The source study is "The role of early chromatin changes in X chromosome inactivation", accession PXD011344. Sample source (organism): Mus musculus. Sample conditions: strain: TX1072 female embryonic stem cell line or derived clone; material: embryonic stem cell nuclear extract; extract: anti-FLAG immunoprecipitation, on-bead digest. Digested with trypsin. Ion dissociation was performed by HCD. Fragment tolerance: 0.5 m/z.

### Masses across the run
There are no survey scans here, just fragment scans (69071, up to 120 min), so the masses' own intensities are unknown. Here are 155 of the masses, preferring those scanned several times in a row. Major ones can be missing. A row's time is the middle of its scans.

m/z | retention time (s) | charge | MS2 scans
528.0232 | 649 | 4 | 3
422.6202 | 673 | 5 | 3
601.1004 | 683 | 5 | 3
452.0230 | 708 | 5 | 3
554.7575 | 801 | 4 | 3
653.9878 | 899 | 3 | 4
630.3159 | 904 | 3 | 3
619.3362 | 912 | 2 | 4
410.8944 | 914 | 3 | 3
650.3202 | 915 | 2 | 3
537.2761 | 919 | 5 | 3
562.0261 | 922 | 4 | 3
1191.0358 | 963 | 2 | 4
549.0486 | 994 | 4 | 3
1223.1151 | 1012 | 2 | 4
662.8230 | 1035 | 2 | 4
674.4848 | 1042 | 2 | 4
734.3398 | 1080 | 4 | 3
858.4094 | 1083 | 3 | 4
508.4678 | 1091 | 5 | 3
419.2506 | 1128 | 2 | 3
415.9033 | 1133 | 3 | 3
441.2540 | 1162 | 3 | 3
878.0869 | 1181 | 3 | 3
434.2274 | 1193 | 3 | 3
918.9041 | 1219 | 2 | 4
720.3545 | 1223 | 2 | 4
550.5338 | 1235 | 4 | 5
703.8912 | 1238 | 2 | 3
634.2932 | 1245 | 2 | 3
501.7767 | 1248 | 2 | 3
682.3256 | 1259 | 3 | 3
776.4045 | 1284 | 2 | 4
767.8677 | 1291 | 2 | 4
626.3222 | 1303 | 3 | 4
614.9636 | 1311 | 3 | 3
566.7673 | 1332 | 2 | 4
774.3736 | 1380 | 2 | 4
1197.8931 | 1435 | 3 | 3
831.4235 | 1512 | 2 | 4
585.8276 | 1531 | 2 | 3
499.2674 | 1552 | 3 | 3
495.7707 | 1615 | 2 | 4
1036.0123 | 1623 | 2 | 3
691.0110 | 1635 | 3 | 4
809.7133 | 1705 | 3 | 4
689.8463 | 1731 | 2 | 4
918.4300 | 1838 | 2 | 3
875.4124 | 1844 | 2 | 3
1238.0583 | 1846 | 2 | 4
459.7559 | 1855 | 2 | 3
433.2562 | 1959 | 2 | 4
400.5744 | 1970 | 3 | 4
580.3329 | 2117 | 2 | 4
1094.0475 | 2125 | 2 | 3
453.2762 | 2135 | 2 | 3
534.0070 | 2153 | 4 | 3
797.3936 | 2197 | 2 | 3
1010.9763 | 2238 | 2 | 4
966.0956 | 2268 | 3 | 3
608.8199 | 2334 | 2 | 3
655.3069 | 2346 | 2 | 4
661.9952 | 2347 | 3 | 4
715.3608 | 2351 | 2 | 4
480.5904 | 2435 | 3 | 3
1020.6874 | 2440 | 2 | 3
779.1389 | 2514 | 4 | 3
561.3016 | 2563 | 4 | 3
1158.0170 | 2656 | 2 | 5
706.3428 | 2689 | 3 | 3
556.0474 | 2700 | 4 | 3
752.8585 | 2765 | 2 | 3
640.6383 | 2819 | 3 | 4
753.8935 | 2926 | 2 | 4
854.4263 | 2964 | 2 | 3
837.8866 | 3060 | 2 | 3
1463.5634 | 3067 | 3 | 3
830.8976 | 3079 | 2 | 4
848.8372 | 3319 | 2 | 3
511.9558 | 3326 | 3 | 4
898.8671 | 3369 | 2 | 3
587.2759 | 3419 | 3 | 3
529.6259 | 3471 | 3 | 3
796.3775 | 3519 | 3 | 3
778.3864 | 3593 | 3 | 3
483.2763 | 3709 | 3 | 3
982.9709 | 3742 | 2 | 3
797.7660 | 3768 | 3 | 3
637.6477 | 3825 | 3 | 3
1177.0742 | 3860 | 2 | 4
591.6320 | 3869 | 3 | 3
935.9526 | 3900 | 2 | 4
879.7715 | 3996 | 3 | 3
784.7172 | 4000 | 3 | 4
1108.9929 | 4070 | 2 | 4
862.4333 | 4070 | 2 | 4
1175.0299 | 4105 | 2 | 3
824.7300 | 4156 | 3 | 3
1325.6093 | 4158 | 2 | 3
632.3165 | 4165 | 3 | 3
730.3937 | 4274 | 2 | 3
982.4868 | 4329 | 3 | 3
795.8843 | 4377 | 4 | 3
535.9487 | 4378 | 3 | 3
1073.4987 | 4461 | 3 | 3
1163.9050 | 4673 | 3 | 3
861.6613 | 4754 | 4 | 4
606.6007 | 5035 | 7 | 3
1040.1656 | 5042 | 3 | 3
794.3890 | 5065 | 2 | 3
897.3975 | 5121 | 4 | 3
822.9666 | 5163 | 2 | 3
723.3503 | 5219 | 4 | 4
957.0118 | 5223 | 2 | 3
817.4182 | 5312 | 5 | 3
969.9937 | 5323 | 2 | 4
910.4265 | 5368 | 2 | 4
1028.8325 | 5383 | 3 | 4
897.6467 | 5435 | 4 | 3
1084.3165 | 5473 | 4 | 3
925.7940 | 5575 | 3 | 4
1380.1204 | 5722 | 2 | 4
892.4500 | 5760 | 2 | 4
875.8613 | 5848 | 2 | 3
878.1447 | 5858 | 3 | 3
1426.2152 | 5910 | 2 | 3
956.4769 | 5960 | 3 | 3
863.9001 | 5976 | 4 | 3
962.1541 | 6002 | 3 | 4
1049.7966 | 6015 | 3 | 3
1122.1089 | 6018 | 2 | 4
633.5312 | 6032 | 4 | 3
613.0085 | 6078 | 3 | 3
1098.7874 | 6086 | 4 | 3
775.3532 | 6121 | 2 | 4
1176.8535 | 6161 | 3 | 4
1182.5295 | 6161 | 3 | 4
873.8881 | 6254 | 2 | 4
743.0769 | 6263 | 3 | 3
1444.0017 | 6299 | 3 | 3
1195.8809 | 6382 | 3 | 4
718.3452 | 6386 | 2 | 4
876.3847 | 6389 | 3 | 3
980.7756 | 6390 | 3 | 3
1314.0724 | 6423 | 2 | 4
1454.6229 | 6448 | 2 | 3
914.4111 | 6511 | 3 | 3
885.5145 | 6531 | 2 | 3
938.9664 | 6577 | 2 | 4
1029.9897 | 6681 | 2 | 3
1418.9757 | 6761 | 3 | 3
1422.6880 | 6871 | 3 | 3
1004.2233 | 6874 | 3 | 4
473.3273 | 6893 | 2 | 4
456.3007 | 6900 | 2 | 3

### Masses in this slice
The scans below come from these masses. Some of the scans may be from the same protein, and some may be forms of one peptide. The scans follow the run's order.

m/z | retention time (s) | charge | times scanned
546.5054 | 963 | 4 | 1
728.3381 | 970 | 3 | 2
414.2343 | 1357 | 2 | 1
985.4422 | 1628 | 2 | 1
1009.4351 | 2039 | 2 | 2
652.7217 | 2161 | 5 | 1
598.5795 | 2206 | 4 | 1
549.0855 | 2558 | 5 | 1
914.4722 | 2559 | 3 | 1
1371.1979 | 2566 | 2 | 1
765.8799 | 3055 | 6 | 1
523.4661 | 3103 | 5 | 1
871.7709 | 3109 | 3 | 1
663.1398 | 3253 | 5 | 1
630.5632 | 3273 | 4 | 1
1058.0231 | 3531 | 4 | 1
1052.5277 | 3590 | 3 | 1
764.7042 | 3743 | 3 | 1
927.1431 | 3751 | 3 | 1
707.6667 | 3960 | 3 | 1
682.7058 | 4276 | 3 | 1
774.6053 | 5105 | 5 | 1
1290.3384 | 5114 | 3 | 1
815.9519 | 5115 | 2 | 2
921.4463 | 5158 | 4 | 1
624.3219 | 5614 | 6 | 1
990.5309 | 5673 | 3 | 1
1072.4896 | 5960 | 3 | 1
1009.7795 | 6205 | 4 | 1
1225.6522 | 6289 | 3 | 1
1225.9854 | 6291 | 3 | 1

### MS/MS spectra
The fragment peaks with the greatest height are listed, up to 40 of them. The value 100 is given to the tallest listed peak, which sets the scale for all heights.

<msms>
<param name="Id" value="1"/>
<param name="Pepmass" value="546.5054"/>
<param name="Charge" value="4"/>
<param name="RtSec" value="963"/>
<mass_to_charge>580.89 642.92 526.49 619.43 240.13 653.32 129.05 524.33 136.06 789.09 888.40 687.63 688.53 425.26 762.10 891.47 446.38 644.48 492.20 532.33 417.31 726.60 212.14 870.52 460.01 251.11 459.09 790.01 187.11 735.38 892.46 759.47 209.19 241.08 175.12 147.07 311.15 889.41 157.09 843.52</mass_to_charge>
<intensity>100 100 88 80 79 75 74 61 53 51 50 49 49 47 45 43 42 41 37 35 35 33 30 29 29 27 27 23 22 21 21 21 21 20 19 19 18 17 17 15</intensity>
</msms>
Matched peaks:
175.12 → y1 +R
417.31 → y4 +GKG
209.19 → y4++
532.33 → y5 +D
891.47 → y8 +PYV
446.38 → y8++
644.48 → y11++ +HMK
459.09 → y12+++ +S
492.20 → y13+++ +V
789.09 → y14++ +C
526.49 → y14+++
870.52 → y15++ +Y
580.89 → y15+++
642.92 → y17+++ +AD
157.09 → y1-H2O
240.13 → b2-H2O
311.15 → b3-H2O
136.06 → Y immonium
892.46 → y8 M+1
Putative peptide: EQADYCVSHMKPYVDGKGR, probability 0.99
Protein: Spectrin alpha chain, non-erythrocytic 1 (Sptan1, P16546)

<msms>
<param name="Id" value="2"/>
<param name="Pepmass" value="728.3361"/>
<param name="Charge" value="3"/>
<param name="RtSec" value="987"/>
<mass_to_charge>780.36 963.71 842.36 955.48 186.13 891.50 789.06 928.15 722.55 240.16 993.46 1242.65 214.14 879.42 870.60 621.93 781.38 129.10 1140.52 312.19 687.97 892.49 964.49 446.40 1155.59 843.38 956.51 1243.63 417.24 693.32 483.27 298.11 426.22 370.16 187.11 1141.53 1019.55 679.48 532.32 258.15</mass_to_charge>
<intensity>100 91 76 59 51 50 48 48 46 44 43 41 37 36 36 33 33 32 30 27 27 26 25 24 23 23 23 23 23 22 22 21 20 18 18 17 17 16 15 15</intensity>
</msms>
The same neutral mass as scan 1, at another charge and at about the same time. Shared peaks include scan 1's y4, y5, y8, y8++, y14++ and y15++.
Matched peaks:
417.24 → y4
532.32 → y5 +D
891.50 → y8 +PYV
446.40 → y8++
1019.55 → y9 +K
687.97 → y12++ +SHM
789.06 → y14++ +CV
870.60 → y15++ +Y
928.15 → y16++ +D
963.71 → y17++ +A
258.15 → b2 +EQ
214.14 → y2-H2O
240.16 → b2-H2O
312.19 → b3-NH3
426.22 → b4-H2O
693.32 → b6-NH3
722.55 → precursor-H2O+++
892.49 → y8 M+1
Putative peptide: EQADYCVSHMKPYVDGKGR, probability 0.99
Protein: Spectrin alpha chain, non-erythrocytic 1 (Sptan1, P16546)

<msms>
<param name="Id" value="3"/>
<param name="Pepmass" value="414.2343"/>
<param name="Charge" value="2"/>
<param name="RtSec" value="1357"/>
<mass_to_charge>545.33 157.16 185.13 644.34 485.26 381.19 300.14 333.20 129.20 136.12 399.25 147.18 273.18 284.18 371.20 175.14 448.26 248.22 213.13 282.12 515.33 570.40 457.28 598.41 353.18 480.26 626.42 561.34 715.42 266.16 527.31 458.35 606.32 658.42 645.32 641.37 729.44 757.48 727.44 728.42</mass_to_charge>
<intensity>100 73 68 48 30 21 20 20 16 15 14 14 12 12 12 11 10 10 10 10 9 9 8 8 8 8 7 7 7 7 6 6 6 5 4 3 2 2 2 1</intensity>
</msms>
Matched peaks:
147.18 → y1 +K
284.18 → y2 +H
371.20 → y3 +S
515.33 → y5 +GS
457.28 → b4
266.16 → y2-H2O
527.31 → b5-NH3
129.20 → a1 or y1-H2O
353.18 → b3-NH3 or y3-H2O
Putative peptide: RRGSSHK, probability 0.90
Protein: Storkhead-box protein 1 (Stox1, B2RQL2)

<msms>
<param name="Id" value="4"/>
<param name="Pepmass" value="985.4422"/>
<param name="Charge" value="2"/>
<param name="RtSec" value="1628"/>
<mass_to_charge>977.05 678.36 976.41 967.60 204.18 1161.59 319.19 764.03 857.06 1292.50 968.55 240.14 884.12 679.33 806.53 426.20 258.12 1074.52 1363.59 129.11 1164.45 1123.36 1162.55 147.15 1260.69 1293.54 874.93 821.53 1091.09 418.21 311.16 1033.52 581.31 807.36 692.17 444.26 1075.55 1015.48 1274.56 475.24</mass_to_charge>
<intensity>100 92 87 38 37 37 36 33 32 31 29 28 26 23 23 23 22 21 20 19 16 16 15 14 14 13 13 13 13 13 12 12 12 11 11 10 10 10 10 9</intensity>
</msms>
Against scan 2, the neutral mass is about 213.12 Da lighter. Recurring here: scan 2's b2. Moved by the same mass, divided by the ion's charge: that scan's y4 to 204.18 (y2 here), y5 to 319.19 (y3 here), y8 to 678.36 (y6 here), y9 to 806.53 (y7 here), y15++ to 764.03 (y13++ here).
Matched peaks:
147.15 → y1 +K
204.18 → y2 +G
319.19 → y3 +D
418.21 → y4 +V
581.31 → y5 +Y
678.36 → y6 +P
806.53 → y7 +K
1074.52 → y9 +HM
1161.59 → y10 +S
1260.69 → y11 +V
1363.59 → y12 +C
764.03 → y13++ +Y
821.53 → y14++ +D
857.06 → y15++ +A
258.12 → b2 +EQ
444.26 → b4 +AD
1033.52 → b9
1164.45 → b10 +M
1292.50 → b11 +K
884.12 → b15++
129.11 → y1-H2O
240.14 → b2-H2O
311.16 → b3-H2O
426.20 → b4-H2O
692.17 → b6-H2O
1015.48 → b9-H2O
1274.56 → b11-H2O
976.41 → precursor-H2O++
679.33 → y6 M+1
807.36 → y7 M+1
1075.55 → y9 M+1
1162.55 → y10 M+1
1293.54 → b11 M+1
Putative peptide: EQADYCVSHMKPYVDGK, probability 0.99
Protein: Spectrin alpha chain, non-erythrocytic 1 (Sptan1, P16546)

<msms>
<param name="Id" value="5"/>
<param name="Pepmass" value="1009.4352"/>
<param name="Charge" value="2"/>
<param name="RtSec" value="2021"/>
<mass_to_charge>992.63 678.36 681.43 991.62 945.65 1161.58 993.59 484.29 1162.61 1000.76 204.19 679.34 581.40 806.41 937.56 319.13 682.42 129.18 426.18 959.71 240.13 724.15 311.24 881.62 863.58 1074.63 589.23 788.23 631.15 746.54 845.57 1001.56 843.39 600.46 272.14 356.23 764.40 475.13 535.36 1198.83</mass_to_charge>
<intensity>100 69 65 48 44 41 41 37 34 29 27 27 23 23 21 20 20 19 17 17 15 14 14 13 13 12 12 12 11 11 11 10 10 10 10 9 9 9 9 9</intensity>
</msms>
Against scan 4, the neutral mass is about 47.99 Da heavier. Recurring here: that scan's y2, y3, y6, y7, y9 and y10. Moved by the same mass, divided by the ion's charge: scan 4's y14++ to 845.57.
Matched peaks:
204.19 → y2 +GK
319.13 → y3 +D
678.36 → y6 +PYV
806.41 → y7 +K
937.56 → y8 +M
1074.63 → y9 +H
1161.58 → y10 +S
631.15 → y11++ +V
845.57 → y14++ +DYC[+47.9847]
129.18 → y1-H2O
240.13 → b2-H2O
311.24 → b3-H2O
426.18 → b4-H2O
589.23 → b5-H2O
581.40 → y5 or y10++
1000.76 → precursor-H2O++
679.34 → y6 M+1
1162.61 → y10 M+1
Putative peptide: EQADYC[+47.9847]VSHMKPYVDGK, probability 0.85
Protein: Spectrin alpha chain, non-erythrocytic 1 (Sptan1, P16546)

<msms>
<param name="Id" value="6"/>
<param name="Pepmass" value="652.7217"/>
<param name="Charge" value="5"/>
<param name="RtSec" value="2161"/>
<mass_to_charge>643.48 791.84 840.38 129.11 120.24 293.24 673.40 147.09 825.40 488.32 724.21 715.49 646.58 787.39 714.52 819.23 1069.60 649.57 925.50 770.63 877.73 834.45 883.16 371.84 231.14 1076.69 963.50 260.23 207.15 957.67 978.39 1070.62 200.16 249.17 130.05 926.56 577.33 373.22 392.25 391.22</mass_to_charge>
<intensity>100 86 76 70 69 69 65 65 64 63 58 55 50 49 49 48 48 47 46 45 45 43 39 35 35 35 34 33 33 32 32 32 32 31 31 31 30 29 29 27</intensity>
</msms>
Matched peaks:
147.09 → y1 +K
260.23 → y2 +I
373.22 → y3 +L
488.32 → y4 +D
673.40 → y6 +GQ
787.39 → y7 +N
978.39 → y17++
840.38 → y22+++
883.16 → y23+++ +E
371.84 → b6++
129.11 → y1-H2O
724.21 → b18+++ or b6-H2O
825.40 → b21+++ or b7-H2O
120.24 → F immonium
Putative peptide: KHEAFETDFTVHKDRVNDVCTNGQDLIK, probability 0.90
Protein: Spectrin alpha chain, non-erythrocytic 1 (Sptan1, P16546)

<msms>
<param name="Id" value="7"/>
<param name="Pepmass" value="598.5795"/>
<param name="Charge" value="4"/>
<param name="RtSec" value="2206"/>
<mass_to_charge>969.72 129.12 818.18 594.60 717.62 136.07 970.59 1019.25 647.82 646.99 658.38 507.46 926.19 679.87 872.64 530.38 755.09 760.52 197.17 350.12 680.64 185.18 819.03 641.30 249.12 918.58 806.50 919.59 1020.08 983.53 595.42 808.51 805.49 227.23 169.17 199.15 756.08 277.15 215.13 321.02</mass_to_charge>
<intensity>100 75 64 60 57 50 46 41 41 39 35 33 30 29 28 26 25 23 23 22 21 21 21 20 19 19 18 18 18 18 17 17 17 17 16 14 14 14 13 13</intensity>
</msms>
Matched peaks:
530.38 → y4
658.38 → y5 +Q
760.52 → y13++
507.46 → y13+++
926.19 → y16++ +SED
969.72 → y17++ +S
646.99 → y17+++
1019.25 → y18++ +V
679.87 → y18+++
717.62 → y19+++ +L
872.64 → b8
129.12 → y1-H2O
818.18 → y14++ or b15++
136.07 → Y immonium
Putative peptide: KLLVSSEDYGRDLTGVQNLRK, probability 0.90
Protein: Spectrin alpha chain, non-erythrocytic 1 (Sptan1, P16546)

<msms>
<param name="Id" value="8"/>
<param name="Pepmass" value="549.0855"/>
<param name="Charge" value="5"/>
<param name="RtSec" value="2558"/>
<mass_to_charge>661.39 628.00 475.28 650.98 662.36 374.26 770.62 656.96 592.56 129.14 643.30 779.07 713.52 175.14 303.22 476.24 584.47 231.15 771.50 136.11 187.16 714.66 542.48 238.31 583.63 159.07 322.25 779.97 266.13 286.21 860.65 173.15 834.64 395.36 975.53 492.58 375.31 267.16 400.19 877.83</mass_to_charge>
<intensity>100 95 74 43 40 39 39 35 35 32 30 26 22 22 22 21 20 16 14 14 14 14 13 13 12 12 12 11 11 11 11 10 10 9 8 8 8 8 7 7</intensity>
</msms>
Matched peaks:
175.14 → y1 +R
303.22 → y2 +Q
374.26 → y3 +A
475.28 → y4 +T
661.39 → y6 +GE
975.53 → y9 +NSL
266.13 → b2 +KH
395.36 → b3 +E
592.56 → b10++
770.62 → b14++
834.64 → b15++ +K
656.96 → b18+++ +VNS
286.21 → y2-NH3
643.30 → y6-H2O
238.31 → y4++ or a2
628.00 → b11++ or b17+++
375.31 → y3 M+1
476.24 → y4 M+1
662.36 → y6 M+1
Putative peptide: KHEGFERDLAALGDKVNSLGETAQR, probability 0.99
Protein: Spectrin alpha chain, non-erythrocytic 1 (Sptan1, P16546)

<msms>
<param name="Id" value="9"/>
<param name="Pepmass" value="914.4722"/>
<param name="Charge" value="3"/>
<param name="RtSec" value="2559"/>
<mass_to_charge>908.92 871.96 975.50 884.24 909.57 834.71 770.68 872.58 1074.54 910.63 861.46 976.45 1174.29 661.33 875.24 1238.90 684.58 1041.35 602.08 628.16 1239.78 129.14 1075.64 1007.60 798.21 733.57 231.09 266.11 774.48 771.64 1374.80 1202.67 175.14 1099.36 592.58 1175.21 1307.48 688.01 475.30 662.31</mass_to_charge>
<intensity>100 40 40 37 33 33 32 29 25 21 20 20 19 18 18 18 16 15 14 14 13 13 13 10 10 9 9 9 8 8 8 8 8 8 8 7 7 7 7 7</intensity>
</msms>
Same neutral mass as scan 8, at another charge and at about the same time. The peaks in common include that scan's b2, b10++, b14++, b15++, y1, y4, y6 and y9.
Matched peaks:
175.14 → y1 +R
475.30 → y4 +TAQ
661.33 → y6 +GE
774.48 → y7 +L
861.46 → y8 +S
975.50 → y9 +N
1074.54 → y10 +V
1202.67 → y11 +K
602.08 → y11++
1374.80 → y13 +GD
688.01 → y13++
871.96 → y17++
1007.60 → y19++ +RD
1174.29 → y22++ +GFE
1238.90 → y23++ +E
1307.48 → y24++ +H
266.11 → b2 +KH
592.58 → b10++
684.58 → b12++ +AL
770.68 → b14++ +GD
834.71 → b15++ +K
884.24 → b16++ +V
1041.35 → b19++ +NSL
875.24 → b16-H2O++
662.31 → y6 M+1
976.45 → y9 M+1
1075.64 → y10 M+1
Putative peptide: KHEGFERDLAALGDKVNSLGETAQR, probability 0.99
Protein: Spectrin alpha chain, non-erythrocytic 1 (Sptan1, P16546)

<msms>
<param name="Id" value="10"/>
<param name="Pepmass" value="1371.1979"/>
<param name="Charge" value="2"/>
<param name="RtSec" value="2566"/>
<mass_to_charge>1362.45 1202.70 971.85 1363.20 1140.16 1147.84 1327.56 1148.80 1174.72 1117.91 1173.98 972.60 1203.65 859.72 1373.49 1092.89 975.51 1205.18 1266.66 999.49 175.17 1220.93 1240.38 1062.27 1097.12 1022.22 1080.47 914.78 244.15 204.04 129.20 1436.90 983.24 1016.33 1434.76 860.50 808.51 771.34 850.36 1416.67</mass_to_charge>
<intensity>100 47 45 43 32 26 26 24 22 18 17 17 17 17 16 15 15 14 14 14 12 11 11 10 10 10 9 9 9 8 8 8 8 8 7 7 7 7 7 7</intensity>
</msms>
The same neutral mass as scan 9, at another charge and at about the same time. Shared peaks include that scan's y1, y9 and y11.
Matched peaks:
175.17 → y1 +R
975.51 → y9
1202.70 → y11 +KV
999.49 → b8
1362.45 → precursor-H2O++
1203.65 → y11 M+1
Putative peptide: KHEGFERDLAALGDKVNSLGETAQR, probability 0.60
Protein: Spectrin alpha chain, non-erythrocytic 1 (Sptan1, P16546), if the peptide is right

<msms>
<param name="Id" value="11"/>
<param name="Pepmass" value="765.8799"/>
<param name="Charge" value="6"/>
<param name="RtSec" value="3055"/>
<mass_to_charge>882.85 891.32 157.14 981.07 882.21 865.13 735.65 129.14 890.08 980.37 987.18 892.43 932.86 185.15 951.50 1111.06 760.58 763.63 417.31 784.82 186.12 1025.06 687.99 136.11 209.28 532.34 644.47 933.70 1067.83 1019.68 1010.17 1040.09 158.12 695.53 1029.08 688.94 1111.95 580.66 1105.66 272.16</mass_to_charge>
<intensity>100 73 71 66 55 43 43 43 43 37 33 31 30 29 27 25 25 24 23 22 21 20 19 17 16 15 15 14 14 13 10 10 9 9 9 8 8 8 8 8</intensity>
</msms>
Against scan 1, the neutral mass is about 2407.24 Da heavier. Recurring here: scan 1's y4, y4++, y5, y8 and y11++.
Matched peaks:
417.31 → y4
209.28 → y4++
532.34 → y5 +D
891.32 → y8 +PYV
644.47 → y11++ +HMK
687.99 → y12++ +S
890.08 → y23+++
932.86 → y24+++ +Q
987.18 → y25+++ +Y
1067.83 → y27+++ +EL
185.15 → b2 +AL
272.16 → b3 +S
760.58 → b14++
951.50 → b25+++
1040.09 → b27+++ +YC
1105.66 → a11
157.14 → a2 or y1-H2O
1019.68 → y9 or b18++
136.11 → Y immonium
892.43 → y8 M+1
Putative peptide: ALSSEGKPYVTKEELYQNLTREQADYCVSHMKPYVDGKGR, probability 0.90
Protein: Spectrin alpha chain, non-erythrocytic 1 (Sptan1, P16546)

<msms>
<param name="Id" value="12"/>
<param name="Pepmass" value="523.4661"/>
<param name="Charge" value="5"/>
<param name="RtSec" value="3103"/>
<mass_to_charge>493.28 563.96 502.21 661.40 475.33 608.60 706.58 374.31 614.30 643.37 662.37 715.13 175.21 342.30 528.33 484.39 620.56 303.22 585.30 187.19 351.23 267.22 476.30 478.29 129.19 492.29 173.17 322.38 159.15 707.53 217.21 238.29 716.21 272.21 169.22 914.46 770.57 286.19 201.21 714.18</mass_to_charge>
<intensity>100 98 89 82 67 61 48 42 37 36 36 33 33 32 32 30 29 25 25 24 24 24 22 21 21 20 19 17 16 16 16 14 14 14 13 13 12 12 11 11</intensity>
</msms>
Against scan 8, this peptide measures about 128.10 Da lighter. Recurring here: scan 8's y1, y2, y3, y4 and y6. Moved by the same mass, divided by the ion's charge: that scan's b3 to 267.22 (b2 here), b10++ to 528.33 (b9++ here), b14++ to 706.58 (b13++ here), b15++ to 770.57 (b14++ here).
Matched peaks:
175.21 → y1 +R
303.22 → y2 +Q
374.31 → y3 +A
475.33 → y4 +T
238.29 → y4++
661.40 → y6 +GE
715.13 → y20+++
267.22 → b2 +HE
528.33 → b9++
563.96 → b10++ +A
620.56 → b11++ +L
706.58 → b13++ +GD
770.57 → b14++ +K
585.30 → b16+++ +VN
286.19 → y2-NH3
476.30 → y4 M+1
662.37 → y6 M+1
Putative peptide: HEGFERDLAALGDKVNSLGETAQR, probability 0.99
Protein: Spectrin alpha chain, non-erythrocytic 1 (Sptan1, P16546)

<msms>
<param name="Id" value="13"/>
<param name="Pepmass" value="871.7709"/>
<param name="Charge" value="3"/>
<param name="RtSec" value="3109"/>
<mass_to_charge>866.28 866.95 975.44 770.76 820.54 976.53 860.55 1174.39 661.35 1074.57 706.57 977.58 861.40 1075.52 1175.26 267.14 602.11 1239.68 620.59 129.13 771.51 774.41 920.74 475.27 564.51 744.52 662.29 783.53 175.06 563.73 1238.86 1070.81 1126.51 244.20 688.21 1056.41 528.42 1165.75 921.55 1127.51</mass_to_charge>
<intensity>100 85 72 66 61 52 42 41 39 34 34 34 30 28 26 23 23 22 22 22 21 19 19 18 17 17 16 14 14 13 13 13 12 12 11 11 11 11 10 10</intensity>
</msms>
The same neutral mass as scan 12, at another charge and at about the same time. The peaks in common include that scan's b9++, b10++, b11++, b13++, b14++, y1, y4 and y6.
Matched peaks:
175.06 → y1 +R
475.27 → y4 +TAQ
661.35 → y6 +GE
774.41 → y7 +L
975.44 → y9 +NS
1074.57 → y10 +V
602.11 → y11++ +K
688.21 → y13++ +GD
744.52 → y14++ +L
1174.39 → y22++
1238.86 → y23++ +E
267.14 → b2 +HE
528.42 → b9++
1126.51 → b10 +A
563.73 → b10++
1239.68 → b11 +L
620.59 → b11++
706.57 → b13++ +GD
770.76 → b14++ +K
920.74 → b17++ or y18-H2O++
662.29 → y6 M+1
976.53 → y9 M+1
1075.52 → y10 M+1
1127.51 → b10 M+1
Putative peptide: HEGFERDLAALGDKVNSLGETAQR, probability 0.99
Protein: Spectrin alpha chain, non-erythrocytic 1 (Sptan1, P16546)

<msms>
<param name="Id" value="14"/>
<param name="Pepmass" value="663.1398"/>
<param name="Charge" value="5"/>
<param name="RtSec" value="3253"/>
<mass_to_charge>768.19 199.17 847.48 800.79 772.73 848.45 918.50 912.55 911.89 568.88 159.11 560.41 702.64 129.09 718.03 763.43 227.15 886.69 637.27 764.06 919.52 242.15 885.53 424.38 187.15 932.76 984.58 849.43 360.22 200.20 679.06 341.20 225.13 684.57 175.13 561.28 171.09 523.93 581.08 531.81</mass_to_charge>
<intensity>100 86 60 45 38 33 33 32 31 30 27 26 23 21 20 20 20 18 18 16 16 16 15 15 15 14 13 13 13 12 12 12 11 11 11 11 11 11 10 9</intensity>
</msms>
Matched peaks:
175.13 → y1 +R
360.22 → y3 +GK
560.41 → y5 +SL
847.48 → y7 +WT
918.50 → y8 +A
523.93 → y9++ +Q
581.08 → y10++ +N
932.76 → y16++
702.64 → y18+++ +LK
911.89 → y24+++
227.15 → b2 +LI
199.17 → a2
424.38 → y7++ or b4-H2O
637.27 → y11++ or b17+++
159.11 → W immonium
848.45 → y7 M+1
919.52 → y8 M+1
Putative peptide: LIQSHPESAEDLKEKCTELNQAWTSLGKR, probability 0.90
Protein: Spectrin alpha chain, non-erythrocytic 1 (Sptan1, P16546)

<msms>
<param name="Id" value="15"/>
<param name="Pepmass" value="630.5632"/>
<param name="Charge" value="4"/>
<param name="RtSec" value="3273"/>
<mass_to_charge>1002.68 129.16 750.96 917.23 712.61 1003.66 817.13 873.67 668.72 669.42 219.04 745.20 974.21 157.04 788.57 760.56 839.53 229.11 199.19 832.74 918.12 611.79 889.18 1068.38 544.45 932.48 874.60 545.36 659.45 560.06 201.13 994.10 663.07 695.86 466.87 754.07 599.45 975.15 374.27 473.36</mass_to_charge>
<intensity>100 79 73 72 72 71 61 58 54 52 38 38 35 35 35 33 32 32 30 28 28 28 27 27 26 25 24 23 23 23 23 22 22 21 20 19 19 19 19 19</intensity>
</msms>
Matched peaks:
374.27 → y3 +KAR
473.36 → y4 +V
544.45 → y5 +A
659.45 → y6 +D
788.57 → y7 +E
932.48 → y9 +GS
466.87 → y9++
695.86 → y14++
760.56 → y15++ +E
817.13 → y16++ +I
873.67 → y17++ +L
917.23 → y18++ +S
611.79 → y18+++
974.21 → y19++ +N
1002.68 → y20++ +G
668.72 → y20+++
1068.38 → y21++ +M
712.61 → y21+++
750.96 → y22+++ +D
157.04 → b2 +GV
129.16 → a2
663.07 → b13-H2O++ or y20-H2O+++
Putative peptide: GVIDMGNSLIERGACAGSEDAVKAR, probability 0.99
Protein: Spectrin alpha chain, non-erythrocytic 1 (Sptan1, P16546)

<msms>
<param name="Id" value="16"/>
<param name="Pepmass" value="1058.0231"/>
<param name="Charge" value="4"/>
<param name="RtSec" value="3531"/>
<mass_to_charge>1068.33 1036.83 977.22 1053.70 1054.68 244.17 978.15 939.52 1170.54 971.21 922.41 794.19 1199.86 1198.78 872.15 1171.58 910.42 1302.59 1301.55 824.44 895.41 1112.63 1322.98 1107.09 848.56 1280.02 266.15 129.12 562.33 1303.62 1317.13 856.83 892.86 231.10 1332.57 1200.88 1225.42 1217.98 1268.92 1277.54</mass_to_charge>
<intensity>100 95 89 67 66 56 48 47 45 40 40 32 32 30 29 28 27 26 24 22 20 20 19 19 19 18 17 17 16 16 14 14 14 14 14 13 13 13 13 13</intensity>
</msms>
Matched peaks:
231.10 → y4++
562.33 → y5 +T
824.44 → y7 +FD
895.41 → y8 +A
1170.54 → y11 +TSS
1301.55 → y12 +M
266.15 → b2 +KH
794.19 → b14++
1107.09 → b19++
910.42 → b24+++
939.52 → b25+++ +S
977.22 → b26+++ +L
1112.63 → b30+++
129.12 → y1-H2O
1198.78 → b21-H2O++
872.15 → b23+++ or b15++
1053.70 → precursor-H2O++++
1171.58 → y11 M+1
Putative peptide: KHQLLEADISAHEDRLKDLNSQADSLMTSSAFDTSQVK, probability 0.90
Protein: Spectrin alpha chain, non-erythrocytic 1 (Sptan1, P16546)

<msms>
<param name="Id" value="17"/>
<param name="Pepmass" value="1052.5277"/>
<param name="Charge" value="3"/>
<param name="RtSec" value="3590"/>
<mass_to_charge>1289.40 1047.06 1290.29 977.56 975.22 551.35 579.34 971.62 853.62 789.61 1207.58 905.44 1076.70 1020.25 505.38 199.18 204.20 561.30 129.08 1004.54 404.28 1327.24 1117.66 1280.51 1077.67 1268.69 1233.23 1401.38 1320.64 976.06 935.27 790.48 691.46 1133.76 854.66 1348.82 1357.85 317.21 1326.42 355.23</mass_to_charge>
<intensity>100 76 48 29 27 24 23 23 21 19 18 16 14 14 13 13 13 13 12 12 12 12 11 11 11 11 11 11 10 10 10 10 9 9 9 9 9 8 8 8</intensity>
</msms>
Compared with scan 14, this peptide measures about 156.10 Da lighter. Shifted by that mass: scan 14's y3 to 204.20 (y2 here), y5 to 404.28 (y4 here), y7 to 691.46 (y6 here).
Matched peaks:
204.20 → y2 +GK
317.21 → y3 +L
404.28 → y4 +S
505.38 → y5 +T
691.46 → y6 +W
1004.54 → y9 +NQA
1117.66 → y10 +L
975.22 → y17++
1289.40 → y23++
1357.85 → y24++ +H
1401.38 → y25++ +S
977.56 → y26+++ +Q
355.23 → b3 +LIQ
579.34 → b5 +SH
1207.58 → b11
1320.64 → b12 +L
789.61 → b14++ +KE
853.62 → b15++ +K
1020.25 → b18++ +CTE
1076.70 → b19++ +L
1133.76 → b20++ +N
1233.23 → b22++ +QA
1326.42 → b23++ +W
129.08 → y1-H2O
1348.82 → y24-H2O++
561.30 → b5-H2O
199.18 → a2
551.35 → a5
905.44 → b16++ or y24+++
Putative peptide: LIQSHPESAEDLKEKCTELNQAWTSLGK, probability 0.99
Protein: Spectrin alpha chain, non-erythrocytic 1 (Sptan1, P16546)

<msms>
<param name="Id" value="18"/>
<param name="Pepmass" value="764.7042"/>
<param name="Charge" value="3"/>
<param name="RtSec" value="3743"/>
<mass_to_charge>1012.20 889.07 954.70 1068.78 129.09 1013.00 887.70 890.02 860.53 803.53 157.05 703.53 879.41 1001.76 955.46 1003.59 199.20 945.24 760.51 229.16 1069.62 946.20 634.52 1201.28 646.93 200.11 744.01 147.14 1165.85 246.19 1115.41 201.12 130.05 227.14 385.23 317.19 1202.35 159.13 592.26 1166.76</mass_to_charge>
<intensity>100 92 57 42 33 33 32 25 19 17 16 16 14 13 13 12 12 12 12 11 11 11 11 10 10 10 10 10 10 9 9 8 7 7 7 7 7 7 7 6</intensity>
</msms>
Against scan 15, the neutral mass is about 227.13 Da lighter. Recurring here: scan 15's b2. Moved by the same mass, divided by the ion's charge: that scan's y3 to 147.14 (y1 here), y4 to 246.19 (y2 here), y5 to 317.19 (y3 here), y15++ to 646.93 (y13++ here), y16++ to 703.53 (y14++ here).
Matched peaks:
147.14 → y1 +K
246.19 → y2 +V
317.19 → y3 +A
159.13 → y3++
879.41 → y9
646.93 → y13++
703.53 → y14++ +I
803.53 → y16++ +SL
860.53 → y17++ +N
889.07 → y18++ +G
954.70 → y19++ +M
1012.20 → y20++ +D
1068.78 → y21++ +I
157.05 → b2 +GV
385.23 → b4 +ID
887.70 → b9
229.16 → y2-NH3
634.52 → b12-H2O++
129.09 → a2 or y1-H2O
Putative peptide: GVIDMGNSLIERGACAGSEDAVK, probability 0.99
Protein: Spectrin alpha chain, non-erythrocytic 1 (Sptan1, P16546)

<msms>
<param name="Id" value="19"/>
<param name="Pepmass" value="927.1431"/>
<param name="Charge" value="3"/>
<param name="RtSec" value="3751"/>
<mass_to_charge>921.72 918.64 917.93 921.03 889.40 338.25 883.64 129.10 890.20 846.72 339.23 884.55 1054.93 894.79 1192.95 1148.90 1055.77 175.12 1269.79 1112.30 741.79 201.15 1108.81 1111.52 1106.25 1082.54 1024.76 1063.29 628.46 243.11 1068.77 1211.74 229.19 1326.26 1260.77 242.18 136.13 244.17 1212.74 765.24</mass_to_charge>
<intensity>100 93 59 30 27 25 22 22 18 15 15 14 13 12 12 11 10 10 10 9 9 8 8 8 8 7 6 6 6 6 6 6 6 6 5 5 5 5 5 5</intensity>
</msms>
Matched peaks:
175.12 → y1 +R
1111.52 → y19++
129.10 → b2++ +QK
229.19 → a2
921.03 → precursor-H2O+++
136.13 → Y immonium
Putative peptide: QKTEAQVTLLAEQGDRLYGLEMER selected as M+1, probability 0.45
Protein: Kinesin-like protein KIFC1 (Kifc1, Q9QWT9), if the peptide is right

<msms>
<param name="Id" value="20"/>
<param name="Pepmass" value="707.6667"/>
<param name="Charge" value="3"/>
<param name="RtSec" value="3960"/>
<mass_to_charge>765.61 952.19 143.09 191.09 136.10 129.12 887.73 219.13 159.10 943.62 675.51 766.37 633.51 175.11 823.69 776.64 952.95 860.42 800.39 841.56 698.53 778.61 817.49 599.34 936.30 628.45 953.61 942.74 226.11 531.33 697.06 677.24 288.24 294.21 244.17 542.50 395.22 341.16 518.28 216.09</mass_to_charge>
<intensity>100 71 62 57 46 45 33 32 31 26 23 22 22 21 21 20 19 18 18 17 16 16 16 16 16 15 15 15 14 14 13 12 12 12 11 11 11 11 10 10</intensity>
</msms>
Matched peaks:
294.21 → y2 +FK
395.22 → y3 +T
542.50 → y4 +F
599.34 → y5 +G
765.61 → y13++
887.73 → y15++ +ED
952.19 → y16++ +E
219.13 → b2 +SM
817.49 → b7
129.12 → y1-H2O
841.56 → y7-H2O
800.39 → b7-NH3
191.09 → a2
Putative peptide: SMEEDPQTSKEIFGFTFK, probability 0.90
Protein: DNA-dependent protein kinase catalytic subunit (Prkdc, P97313)

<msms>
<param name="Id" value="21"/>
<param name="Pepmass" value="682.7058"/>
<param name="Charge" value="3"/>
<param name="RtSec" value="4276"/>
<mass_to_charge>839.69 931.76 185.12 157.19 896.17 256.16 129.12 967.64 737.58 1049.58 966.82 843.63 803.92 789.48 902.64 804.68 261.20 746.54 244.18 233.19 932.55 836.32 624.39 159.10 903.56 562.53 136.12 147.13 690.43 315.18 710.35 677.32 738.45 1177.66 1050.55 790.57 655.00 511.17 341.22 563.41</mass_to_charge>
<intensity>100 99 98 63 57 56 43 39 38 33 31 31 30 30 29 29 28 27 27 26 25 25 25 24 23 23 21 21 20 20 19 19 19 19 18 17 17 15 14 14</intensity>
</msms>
Matched peaks:
147.13 → y1 +K
690.43 → y6
789.48 → y7 +V
902.64 → y8 +L
1049.58 → y9 +F
1177.66 → y10 +Q
746.54 → y12++ +QW
803.92 → y13++ +D
839.69 → y14++ +A
896.17 → y15++ +L
931.76 → y16++ +A
966.82 → y17++ +A
185.12 → b2 +LA
256.16 → b3 +A
129.12 → y1-H2O
737.58 → y12-H2O++
157.19 → a2
341.22 → a4
159.10 → W immonium
790.57 → y7 M+1
1050.55 → y9 M+1
Putative peptide: LAALADQWQFLVQKSAEK, probability 0.99
Protein: Spectrin alpha chain, non-erythrocytic 1 (Sptan1, P16546)

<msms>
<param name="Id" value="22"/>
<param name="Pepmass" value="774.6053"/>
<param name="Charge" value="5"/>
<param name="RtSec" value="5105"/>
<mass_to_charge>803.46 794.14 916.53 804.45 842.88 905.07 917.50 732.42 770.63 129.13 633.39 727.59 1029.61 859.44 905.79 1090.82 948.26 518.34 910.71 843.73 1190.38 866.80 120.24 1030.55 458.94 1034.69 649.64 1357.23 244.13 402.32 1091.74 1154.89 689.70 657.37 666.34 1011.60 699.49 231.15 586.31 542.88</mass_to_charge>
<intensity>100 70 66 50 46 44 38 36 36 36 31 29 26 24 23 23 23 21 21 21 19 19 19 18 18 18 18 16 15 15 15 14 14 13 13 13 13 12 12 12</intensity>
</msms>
Matched peaks:
518.34 → y4
633.39 → y5 +D
732.42 → y6 +V
803.46 → y7 +A
402.32 → y7++
916.53 → y8 +I
458.94 → y8++
1029.61 → y9 +L
657.37 → b5
542.88 → b9++
649.64 → b11++ +NV
666.34 → b17+++
689.70 → b18+++ +A
1090.82 → b19++ +L
727.59 → b19+++
1154.89 → b20++ +Q
1190.38 → b21++ +A
794.14 → b21+++
866.80 → b23+++ +FA
905.07 → b24+++ +D
129.13 → y1-H2O
1011.60 → y9-H2O
842.88 → b22+++ or b14++
120.24 → F immonium
804.45 → y7 M+1
917.50 → y8 M+1
1030.55 → y9 M+1
Putative peptide: KHEDFDKAINVQEEKIAALQAFADQLIAVDHYAK, probability 0.99
Protein: Spectrin alpha chain, non-erythrocytic 1 (Sptan1, P16546)

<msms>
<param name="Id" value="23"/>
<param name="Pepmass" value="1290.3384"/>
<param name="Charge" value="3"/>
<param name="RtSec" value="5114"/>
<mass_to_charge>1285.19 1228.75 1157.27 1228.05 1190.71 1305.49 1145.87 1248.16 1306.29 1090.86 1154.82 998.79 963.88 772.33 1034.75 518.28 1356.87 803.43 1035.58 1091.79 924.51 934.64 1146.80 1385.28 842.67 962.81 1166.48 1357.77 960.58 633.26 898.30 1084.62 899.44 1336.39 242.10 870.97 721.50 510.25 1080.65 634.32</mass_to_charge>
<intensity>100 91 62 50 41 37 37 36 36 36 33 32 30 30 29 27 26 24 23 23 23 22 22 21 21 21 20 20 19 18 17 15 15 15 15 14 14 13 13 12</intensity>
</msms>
Same neutral mass as scan 22, at another charge and at about the same time. Shared peaks include scan 22's b19++, b20++, y4, y5 and y7.
Matched peaks:
518.28 → y4
633.26 → y5 +D
803.43 → y7 +AV
1336.39 → y24++
510.25 → b4
772.33 → b6 +FD
1084.62 → b9 +KAI
842.67 → b14++
998.79 → b17++ +KIA
1090.86 → b19++ +AL
1154.82 → b20++ +Q
1356.87 → b24++
1145.87 → b20-H2O++
Putative peptide: KHEDFDKAINVQEEKIAALQAFADQLIAVDHYAK, probability 0.90
Protein: Spectrin alpha chain, non-erythrocytic 1 (Sptan1, P16546)

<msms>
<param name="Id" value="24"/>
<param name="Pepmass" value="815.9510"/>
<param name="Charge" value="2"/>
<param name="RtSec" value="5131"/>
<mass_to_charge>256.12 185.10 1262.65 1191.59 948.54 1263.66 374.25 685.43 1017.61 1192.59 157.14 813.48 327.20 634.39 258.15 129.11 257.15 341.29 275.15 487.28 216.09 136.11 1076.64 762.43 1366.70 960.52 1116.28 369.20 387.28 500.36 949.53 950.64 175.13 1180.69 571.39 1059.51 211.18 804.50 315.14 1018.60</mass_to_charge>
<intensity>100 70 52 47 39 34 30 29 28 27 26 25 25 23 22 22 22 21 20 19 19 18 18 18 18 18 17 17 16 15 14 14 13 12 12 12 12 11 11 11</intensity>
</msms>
Against scan 21, the neutral mass is about 415.21 Da lighter. The peaks in common include scan 21's b2 and b3. Moved by the same mass: that scan's y6 to 275.15 (y2 here), y7 to 374.25 (y3 here), y8 to 487.28 (y4 here), y9 to 634.39 (y5 here), y10 to 762.43 (y6 here).
Matched peaks:
275.15 → y2 +QK
374.25 → y3 +V
487.28 → y4 +L
634.39 → y5 +F
762.43 → y6 +Q
948.54 → y7 +W
1076.64 → y8 +Q
1191.59 → y9 +D
1262.65 → y10 +A
185.10 → b2 +LA
256.12 → b3 +A
369.20 → b4 +L
129.11 → y1-H2O
258.15 → y2-NH3
1059.51 → y8-NH3
157.14 → a2
341.29 → a4
949.53 → y7 M+1
1192.59 → y9 M+1
1263.66 → y10 M+1
Putative peptide: LAALADQWQFLVQK, probability 0.99
Protein: Spectrin alpha chain, non-erythrocytic 1 (Sptan1, P16546)

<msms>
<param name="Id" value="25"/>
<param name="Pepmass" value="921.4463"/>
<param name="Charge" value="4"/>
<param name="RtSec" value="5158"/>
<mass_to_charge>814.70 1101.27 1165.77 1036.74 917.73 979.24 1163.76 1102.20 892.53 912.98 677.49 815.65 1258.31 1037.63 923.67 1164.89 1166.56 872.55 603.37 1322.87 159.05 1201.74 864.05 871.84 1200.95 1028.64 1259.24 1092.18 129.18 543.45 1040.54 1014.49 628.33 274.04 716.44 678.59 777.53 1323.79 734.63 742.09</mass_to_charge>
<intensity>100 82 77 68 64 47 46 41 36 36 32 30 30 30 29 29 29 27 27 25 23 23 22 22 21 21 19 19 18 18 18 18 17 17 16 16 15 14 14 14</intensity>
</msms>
Matched peaks:
716.44 → y12++
814.70 → y14++ +PV
871.84 → y15++ +D
979.24 → y17++ +LT
1036.74 → y18++ +D
1101.27 → y19++ +E
734.63 → y19+++
1165.77 → y20++ +E
777.53 → y20+++
1200.95 → y21++ +A
1258.31 → y22++ +N
1322.87 → y23++ +E
892.53 → b8
677.49 → b12++
742.09 → b13++ +E
864.05 → b15++ +ED
1040.54 → y9-H2O
1092.18 → y19-H2O++
1028.64 → b18++ or b27+++
159.05 → W immonium
Putative peptide: KASAFNSWFENAEEDLTDPVRCNSLEEIKALR, probability 0.90
Protein: Spectrin alpha chain, non-erythrocytic 1 (Sptan1, P16546)

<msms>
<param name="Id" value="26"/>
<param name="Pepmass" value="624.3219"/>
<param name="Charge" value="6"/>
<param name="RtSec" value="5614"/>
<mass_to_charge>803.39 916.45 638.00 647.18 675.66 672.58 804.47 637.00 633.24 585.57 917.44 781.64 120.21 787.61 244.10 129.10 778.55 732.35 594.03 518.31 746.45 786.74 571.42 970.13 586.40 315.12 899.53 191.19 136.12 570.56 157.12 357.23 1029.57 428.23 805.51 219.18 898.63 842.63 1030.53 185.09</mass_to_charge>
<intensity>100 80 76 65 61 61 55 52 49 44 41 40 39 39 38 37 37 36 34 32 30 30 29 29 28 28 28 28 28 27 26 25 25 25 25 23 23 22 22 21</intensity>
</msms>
Against scan 22, the neutral mass is about 128.10 Da lighter. Recurring here: scan 22's y4, y5, y6, y7, y8 and y9. Shifted by that mass, divided by the ion's charge: scan 22's b11++ to 585.57 (b10++ here), b18+++ to 647.18 (b17+++ here).
Matched peaks:
191.19 → y3++ +YAK
518.31 → y4 +H
633.24 → y5 +D
732.35 → y6 +V
803.39 → y7 +A
916.45 → y8 +I
1029.57 → y9 +L
637.00 → y11++ +DQ
672.58 → y12++ +A
585.57 → b10++
778.55 → b13++ +QEE
842.63 → b14++ +K
970.13 → b17++ +IAA
647.18 → b17+++
129.10 → y1-H2O
120.21 → F immonium
136.12 → Y immonium
804.47 → y7 M+1
917.44 → y8 M+1
Putative peptide: HEDFDKAINVQEEKIAALQAFADQLIAVDHYAK, probability 0.99
Protein: Spectrin alpha chain, non-erythrocytic 1 (Sptan1, P16546)

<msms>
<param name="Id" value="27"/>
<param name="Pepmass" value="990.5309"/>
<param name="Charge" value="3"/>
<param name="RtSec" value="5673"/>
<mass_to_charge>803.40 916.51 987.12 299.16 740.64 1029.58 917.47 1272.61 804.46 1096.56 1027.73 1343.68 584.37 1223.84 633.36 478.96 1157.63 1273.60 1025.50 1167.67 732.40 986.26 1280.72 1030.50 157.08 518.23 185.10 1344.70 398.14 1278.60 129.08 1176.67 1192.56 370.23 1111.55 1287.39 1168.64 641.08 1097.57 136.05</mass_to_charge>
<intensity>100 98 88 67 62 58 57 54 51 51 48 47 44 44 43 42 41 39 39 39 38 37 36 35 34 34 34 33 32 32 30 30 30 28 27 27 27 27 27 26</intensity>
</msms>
Compared with scan 26, this peptide measures about 771.32 Da lighter. Shared peaks include scan 26's y4, y5, y6, y7, y8 and y9. Moved by the same mass, divided by the ion's charge: that scan's b17++ to 584.37 (b11++ here).
Matched peaks:
518.23 → y4
633.36 → y5 +D
732.40 → y6 +V
803.40 → y7 +A
916.51 → y8 +I
1029.58 → y9 +L
1157.63 → y10 +Q
1272.61 → y11 +D
1343.68 → y12 +A
185.10 → b2 +AI
299.16 → b3 +N
398.14 → b4 +V
1025.50 → b9
1096.56 → b10 +A
1167.67 → b11 +A
584.37 → b11++
1280.72 → b12 +L
641.08 → b12++
740.64 → b14++ +QA
1027.73 → b19++
129.08 → y1-H2O
1111.55 → b21-NH3++
157.08 → a2
370.23 → a4
136.05 → Y immonium
804.46 → y7 M+1
917.47 → y8 M+1
1030.50 → y9 M+1
1097.57 → b10 M+1
1168.64 → b11 M+1
1273.60 → y11 M+1
1344.70 → y12 M+1
Putative peptide: AINVQEEKIAALQAFADQLIAVDHYAK, probability 0.99
Protein: Spectrin alpha chain, non-erythrocytic 1 (Sptan1, P16546)

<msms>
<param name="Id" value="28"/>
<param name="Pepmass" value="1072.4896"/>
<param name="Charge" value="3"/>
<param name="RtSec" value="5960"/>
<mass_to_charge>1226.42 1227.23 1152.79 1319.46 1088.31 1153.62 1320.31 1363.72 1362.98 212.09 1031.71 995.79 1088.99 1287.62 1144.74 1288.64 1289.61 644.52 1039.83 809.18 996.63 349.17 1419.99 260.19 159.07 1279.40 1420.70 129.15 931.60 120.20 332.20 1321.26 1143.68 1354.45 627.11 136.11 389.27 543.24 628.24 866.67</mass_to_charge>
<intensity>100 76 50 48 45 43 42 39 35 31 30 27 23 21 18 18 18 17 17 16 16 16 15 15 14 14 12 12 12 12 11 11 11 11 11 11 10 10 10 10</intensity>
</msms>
Matched peaks:
260.19 → y2 +IK
389.27 → y3 +E
809.18 → y14++
931.60 → y16++ +ED
995.79 → y17++ +E
1031.71 → y18++ +A
1088.31 → y19++ +N
1152.79 → y20++ +E
1226.42 → y21++ +F
1319.46 → y22++ +W
1362.98 → y23++ +S
1419.99 → y24++ +N
129.15 → y1-H2O
212.09 → b3-H2O
349.17 → a4
120.20 → F immonium
Putative peptide: ASAFNSWFENAEEDLTDPVRCN[+0.9840]SLEEIK, probability 0.70
Protein: Spectrin alpha chain, non-erythrocytic 1 (Sptan1, P16546), if the peptide is right

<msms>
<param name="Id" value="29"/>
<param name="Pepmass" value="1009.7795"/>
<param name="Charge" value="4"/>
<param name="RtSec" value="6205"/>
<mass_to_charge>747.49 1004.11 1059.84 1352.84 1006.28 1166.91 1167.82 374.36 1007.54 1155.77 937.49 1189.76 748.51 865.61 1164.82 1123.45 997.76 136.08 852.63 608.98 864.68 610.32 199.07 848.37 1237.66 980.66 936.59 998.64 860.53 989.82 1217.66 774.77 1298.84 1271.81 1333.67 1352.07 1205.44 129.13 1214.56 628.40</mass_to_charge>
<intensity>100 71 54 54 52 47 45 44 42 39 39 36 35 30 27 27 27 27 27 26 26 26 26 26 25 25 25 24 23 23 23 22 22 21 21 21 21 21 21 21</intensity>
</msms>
Matched peaks:
747.49 → y6
374.36 → y6++
860.53 → y7 +I
1007.54 → y8 +F
1237.66 → y10 +DD
774.77 → y13++ +PTL
848.37 → y14++ +F
1004.11 → y17++ +PLT
1166.91 → y21++
1217.66 → y22++ +T
1352.07 → y25++ +PAT
1189.76 → y34+++
199.07 → b2 +TP
1333.67 → b14
852.63 → b18++
936.59 → b20++ +PA
608.98 → b13-H2O++
748.51 → y6 M+1
Putative peptide: TPASLGPLGCVHTVPATTPAASPLTFPTLDDFIPPHLQR, probability 0.90
Protein: Sorbin and SH3 domain containing 1 (Sorbs1, A0A5F8MPJ2)

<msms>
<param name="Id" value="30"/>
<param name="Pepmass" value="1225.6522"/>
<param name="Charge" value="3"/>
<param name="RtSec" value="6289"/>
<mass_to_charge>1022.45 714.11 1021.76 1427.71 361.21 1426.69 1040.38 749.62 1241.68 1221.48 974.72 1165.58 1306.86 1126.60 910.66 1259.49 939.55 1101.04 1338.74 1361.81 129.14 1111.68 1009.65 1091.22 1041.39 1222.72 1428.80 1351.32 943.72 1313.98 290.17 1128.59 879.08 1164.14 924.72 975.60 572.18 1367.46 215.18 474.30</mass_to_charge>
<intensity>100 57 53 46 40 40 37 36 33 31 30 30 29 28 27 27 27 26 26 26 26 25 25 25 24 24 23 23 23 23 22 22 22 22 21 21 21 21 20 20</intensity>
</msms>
Matched peaks:
1111.68 → y10
1426.69 → y13 +PAF
714.11 → y13++
749.62 → y14++ +A
1313.98 → y25++
290.17 → b3 +AAF
361.21 → b4 +A
474.30 → b5 +L
1101.04 → b34+++
129.14 → y1-H2O
1022.45 → y9-H2O
1241.68 → y11-NH3
974.72 → b21-H2O++
1040.38 → y9 or b22++
Putative peptide: AAFALGGLGSGFASTKEELSALVAPAFAHTSQVLIDK, probability 0.60
Protein: Multifunctional protein CAD (Cad, B2RQC6), if the peptide is right

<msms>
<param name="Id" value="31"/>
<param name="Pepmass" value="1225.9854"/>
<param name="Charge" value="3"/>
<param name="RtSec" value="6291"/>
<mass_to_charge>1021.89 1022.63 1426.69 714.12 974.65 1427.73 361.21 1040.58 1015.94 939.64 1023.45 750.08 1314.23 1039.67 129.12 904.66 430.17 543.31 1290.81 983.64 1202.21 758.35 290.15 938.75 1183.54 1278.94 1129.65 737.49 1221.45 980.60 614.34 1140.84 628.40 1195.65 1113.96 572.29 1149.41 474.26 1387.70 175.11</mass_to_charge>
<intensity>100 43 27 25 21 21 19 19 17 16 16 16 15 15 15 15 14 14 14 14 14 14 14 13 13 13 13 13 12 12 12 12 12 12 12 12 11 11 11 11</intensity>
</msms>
Matched peaks:
1040.58 → y9
1426.69 → y13
714.12 → y13++
1387.70 → y26++
1129.65 → y34+++
1202.21 → y36+++ +AF
290.15 → b3 +AAF
361.21 → b4 +A
474.26 → b5 +L
758.35 → b9
904.66 → b19++
983.64 → b21++ +SA
129.12 → y1-H2O
1022.63 → y9-H2O
974.65 → b21-H2O++
1023.45 → y9-H2O M+1
1427.73 → y13 M+1
Putative peptide: AAFALGGLGSGFASTKEELSALVAPAFAHTSQVLIDK selected as M+1, probability 0.60; or AAFALGGLGSGFASTKEELSALVAPAFAHTSQ[+0.9840]VLIDK, probability 0.20
A deamidated peptide is hard to tell from a heavier isotope of the unmodified one.
Protein: Multifunctional protein CAD (Cad, B2RQC6), if the peptide is right

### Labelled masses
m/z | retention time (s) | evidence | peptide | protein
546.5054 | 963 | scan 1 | EQADYCVSHMKPYVDGKGR | Sptan1
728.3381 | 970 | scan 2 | EQADYCVSHMKPYVDGKGR | Sptan1
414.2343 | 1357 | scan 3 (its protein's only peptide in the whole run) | RRGSSHK | Stox1 (rests on one peptide)
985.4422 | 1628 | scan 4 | EQADYCVSHMKPYVDGK | Sptan1
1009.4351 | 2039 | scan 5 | EQADYC[+47.9847]VSHMKPYVDGK | Sptan1
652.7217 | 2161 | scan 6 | KHEAFETDFTVHKDRVNDVCTNGQDLIK | Sptan1
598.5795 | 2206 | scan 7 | KLLVSSEDYGRDLTGVQNLRK | Sptan1
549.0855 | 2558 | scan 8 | KHEGFERDLAALGDKVNSLGETAQR | Sptan1
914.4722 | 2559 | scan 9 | KHEGFERDLAALGDKVNSLGETAQR | Sptan1
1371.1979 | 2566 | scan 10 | KHEGFERDLAALGDKVNSLGETAQR (uncertain) | Sptan1, if the peptide is right
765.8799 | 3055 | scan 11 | ALSSEGKPYVTKEELYQNLTREQADYCVSHMKPYVDGKGR | Sptan1
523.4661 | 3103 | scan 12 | HEGFERDLAALGDKVNSLGETAQR | Sptan1
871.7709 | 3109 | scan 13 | HEGFERDLAALGDKVNSLGETAQR | Sptan1
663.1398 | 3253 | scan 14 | LIQSHPESAEDLKEKCTELNQAWTSLGKR | Sptan1
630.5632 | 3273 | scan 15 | GVIDMGNSLIERGACAGSEDAVKAR | Sptan1
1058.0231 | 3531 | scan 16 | KHQLLEADISAHEDRLKDLNSQADSLMTSSAFDTSQVK | Sptan1
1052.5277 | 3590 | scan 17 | LIQSHPESAEDLKEKCTELNQAWTSLGK | Sptan1
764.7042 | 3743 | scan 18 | GVIDMGNSLIERGACAGSEDAVK | Sptan1
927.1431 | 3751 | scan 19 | QKTEAQVTLLAEQGDRLYGLEMER selected as M+1 (only a guess) | Kifc1, if the peptide is right
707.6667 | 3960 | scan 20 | SMEEDPQTSKEIFGFTFK | Prkdc
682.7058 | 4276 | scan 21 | LAALADQWQFLVQKSAEK | Sptan1
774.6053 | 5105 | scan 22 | KHEDFDKAINVQEEKIAALQAFADQLIAVDHYAK | Sptan1
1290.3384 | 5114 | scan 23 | KHEDFDKAINVQEEKIAALQAFADQLIAVDHYAK | Sptan1
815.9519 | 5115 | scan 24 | LAALADQWQFLVQK | Sptan1
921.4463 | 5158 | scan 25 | KASAFNSWFENAEEDLTDPVRCNSLEEIKALR | Sptan1
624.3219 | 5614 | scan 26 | HEDFDKAINVQEEKIAALQAFADQLIAVDHYAK | Sptan1
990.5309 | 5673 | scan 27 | AINVQEEKIAALQAFADQLIAVDHYAK | Sptan1
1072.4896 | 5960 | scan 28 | ASAFNSWFENAEEDLTDPVRCN[+0.9840]SLEEIK (uncertain) | Sptan1, if the peptide is right
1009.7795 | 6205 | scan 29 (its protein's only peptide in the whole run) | TPASLGPLGCVHTVPATTPAASPLTFPTLDDFIPPHLQR | Sorbs1 (rests on one peptide)
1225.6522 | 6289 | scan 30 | AAFALGGLGSGFASTKEELSALVAPAFAHTSQVLIDK (uncertain) | Cad, if the peptide is right
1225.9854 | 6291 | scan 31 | AAFALGGLGSGFASTKEELSALVAPAFAHTSQVLIDK selected as M+1 (uncertain) | Cad, if the peptide is right

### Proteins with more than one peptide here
- Scans 1, 2, 4, 5, 6, 7, 8, 9, 11, 12, 13, 14, 15, 16, 17, 18, 21, 22, 23, 24, 25, 26 and 27: 18 peptides of Spectrin alpha chain, non-erythrocytic 1 (Sptan1, P16546). These scans cover residues 1274-1327, 1486-1519, 1608-1650, 1699-1736, 1784-1804, 1911-1938, 2099-2130 and 2415-2454 of its 2472 residues. Scans 10 and 28 may belong here too.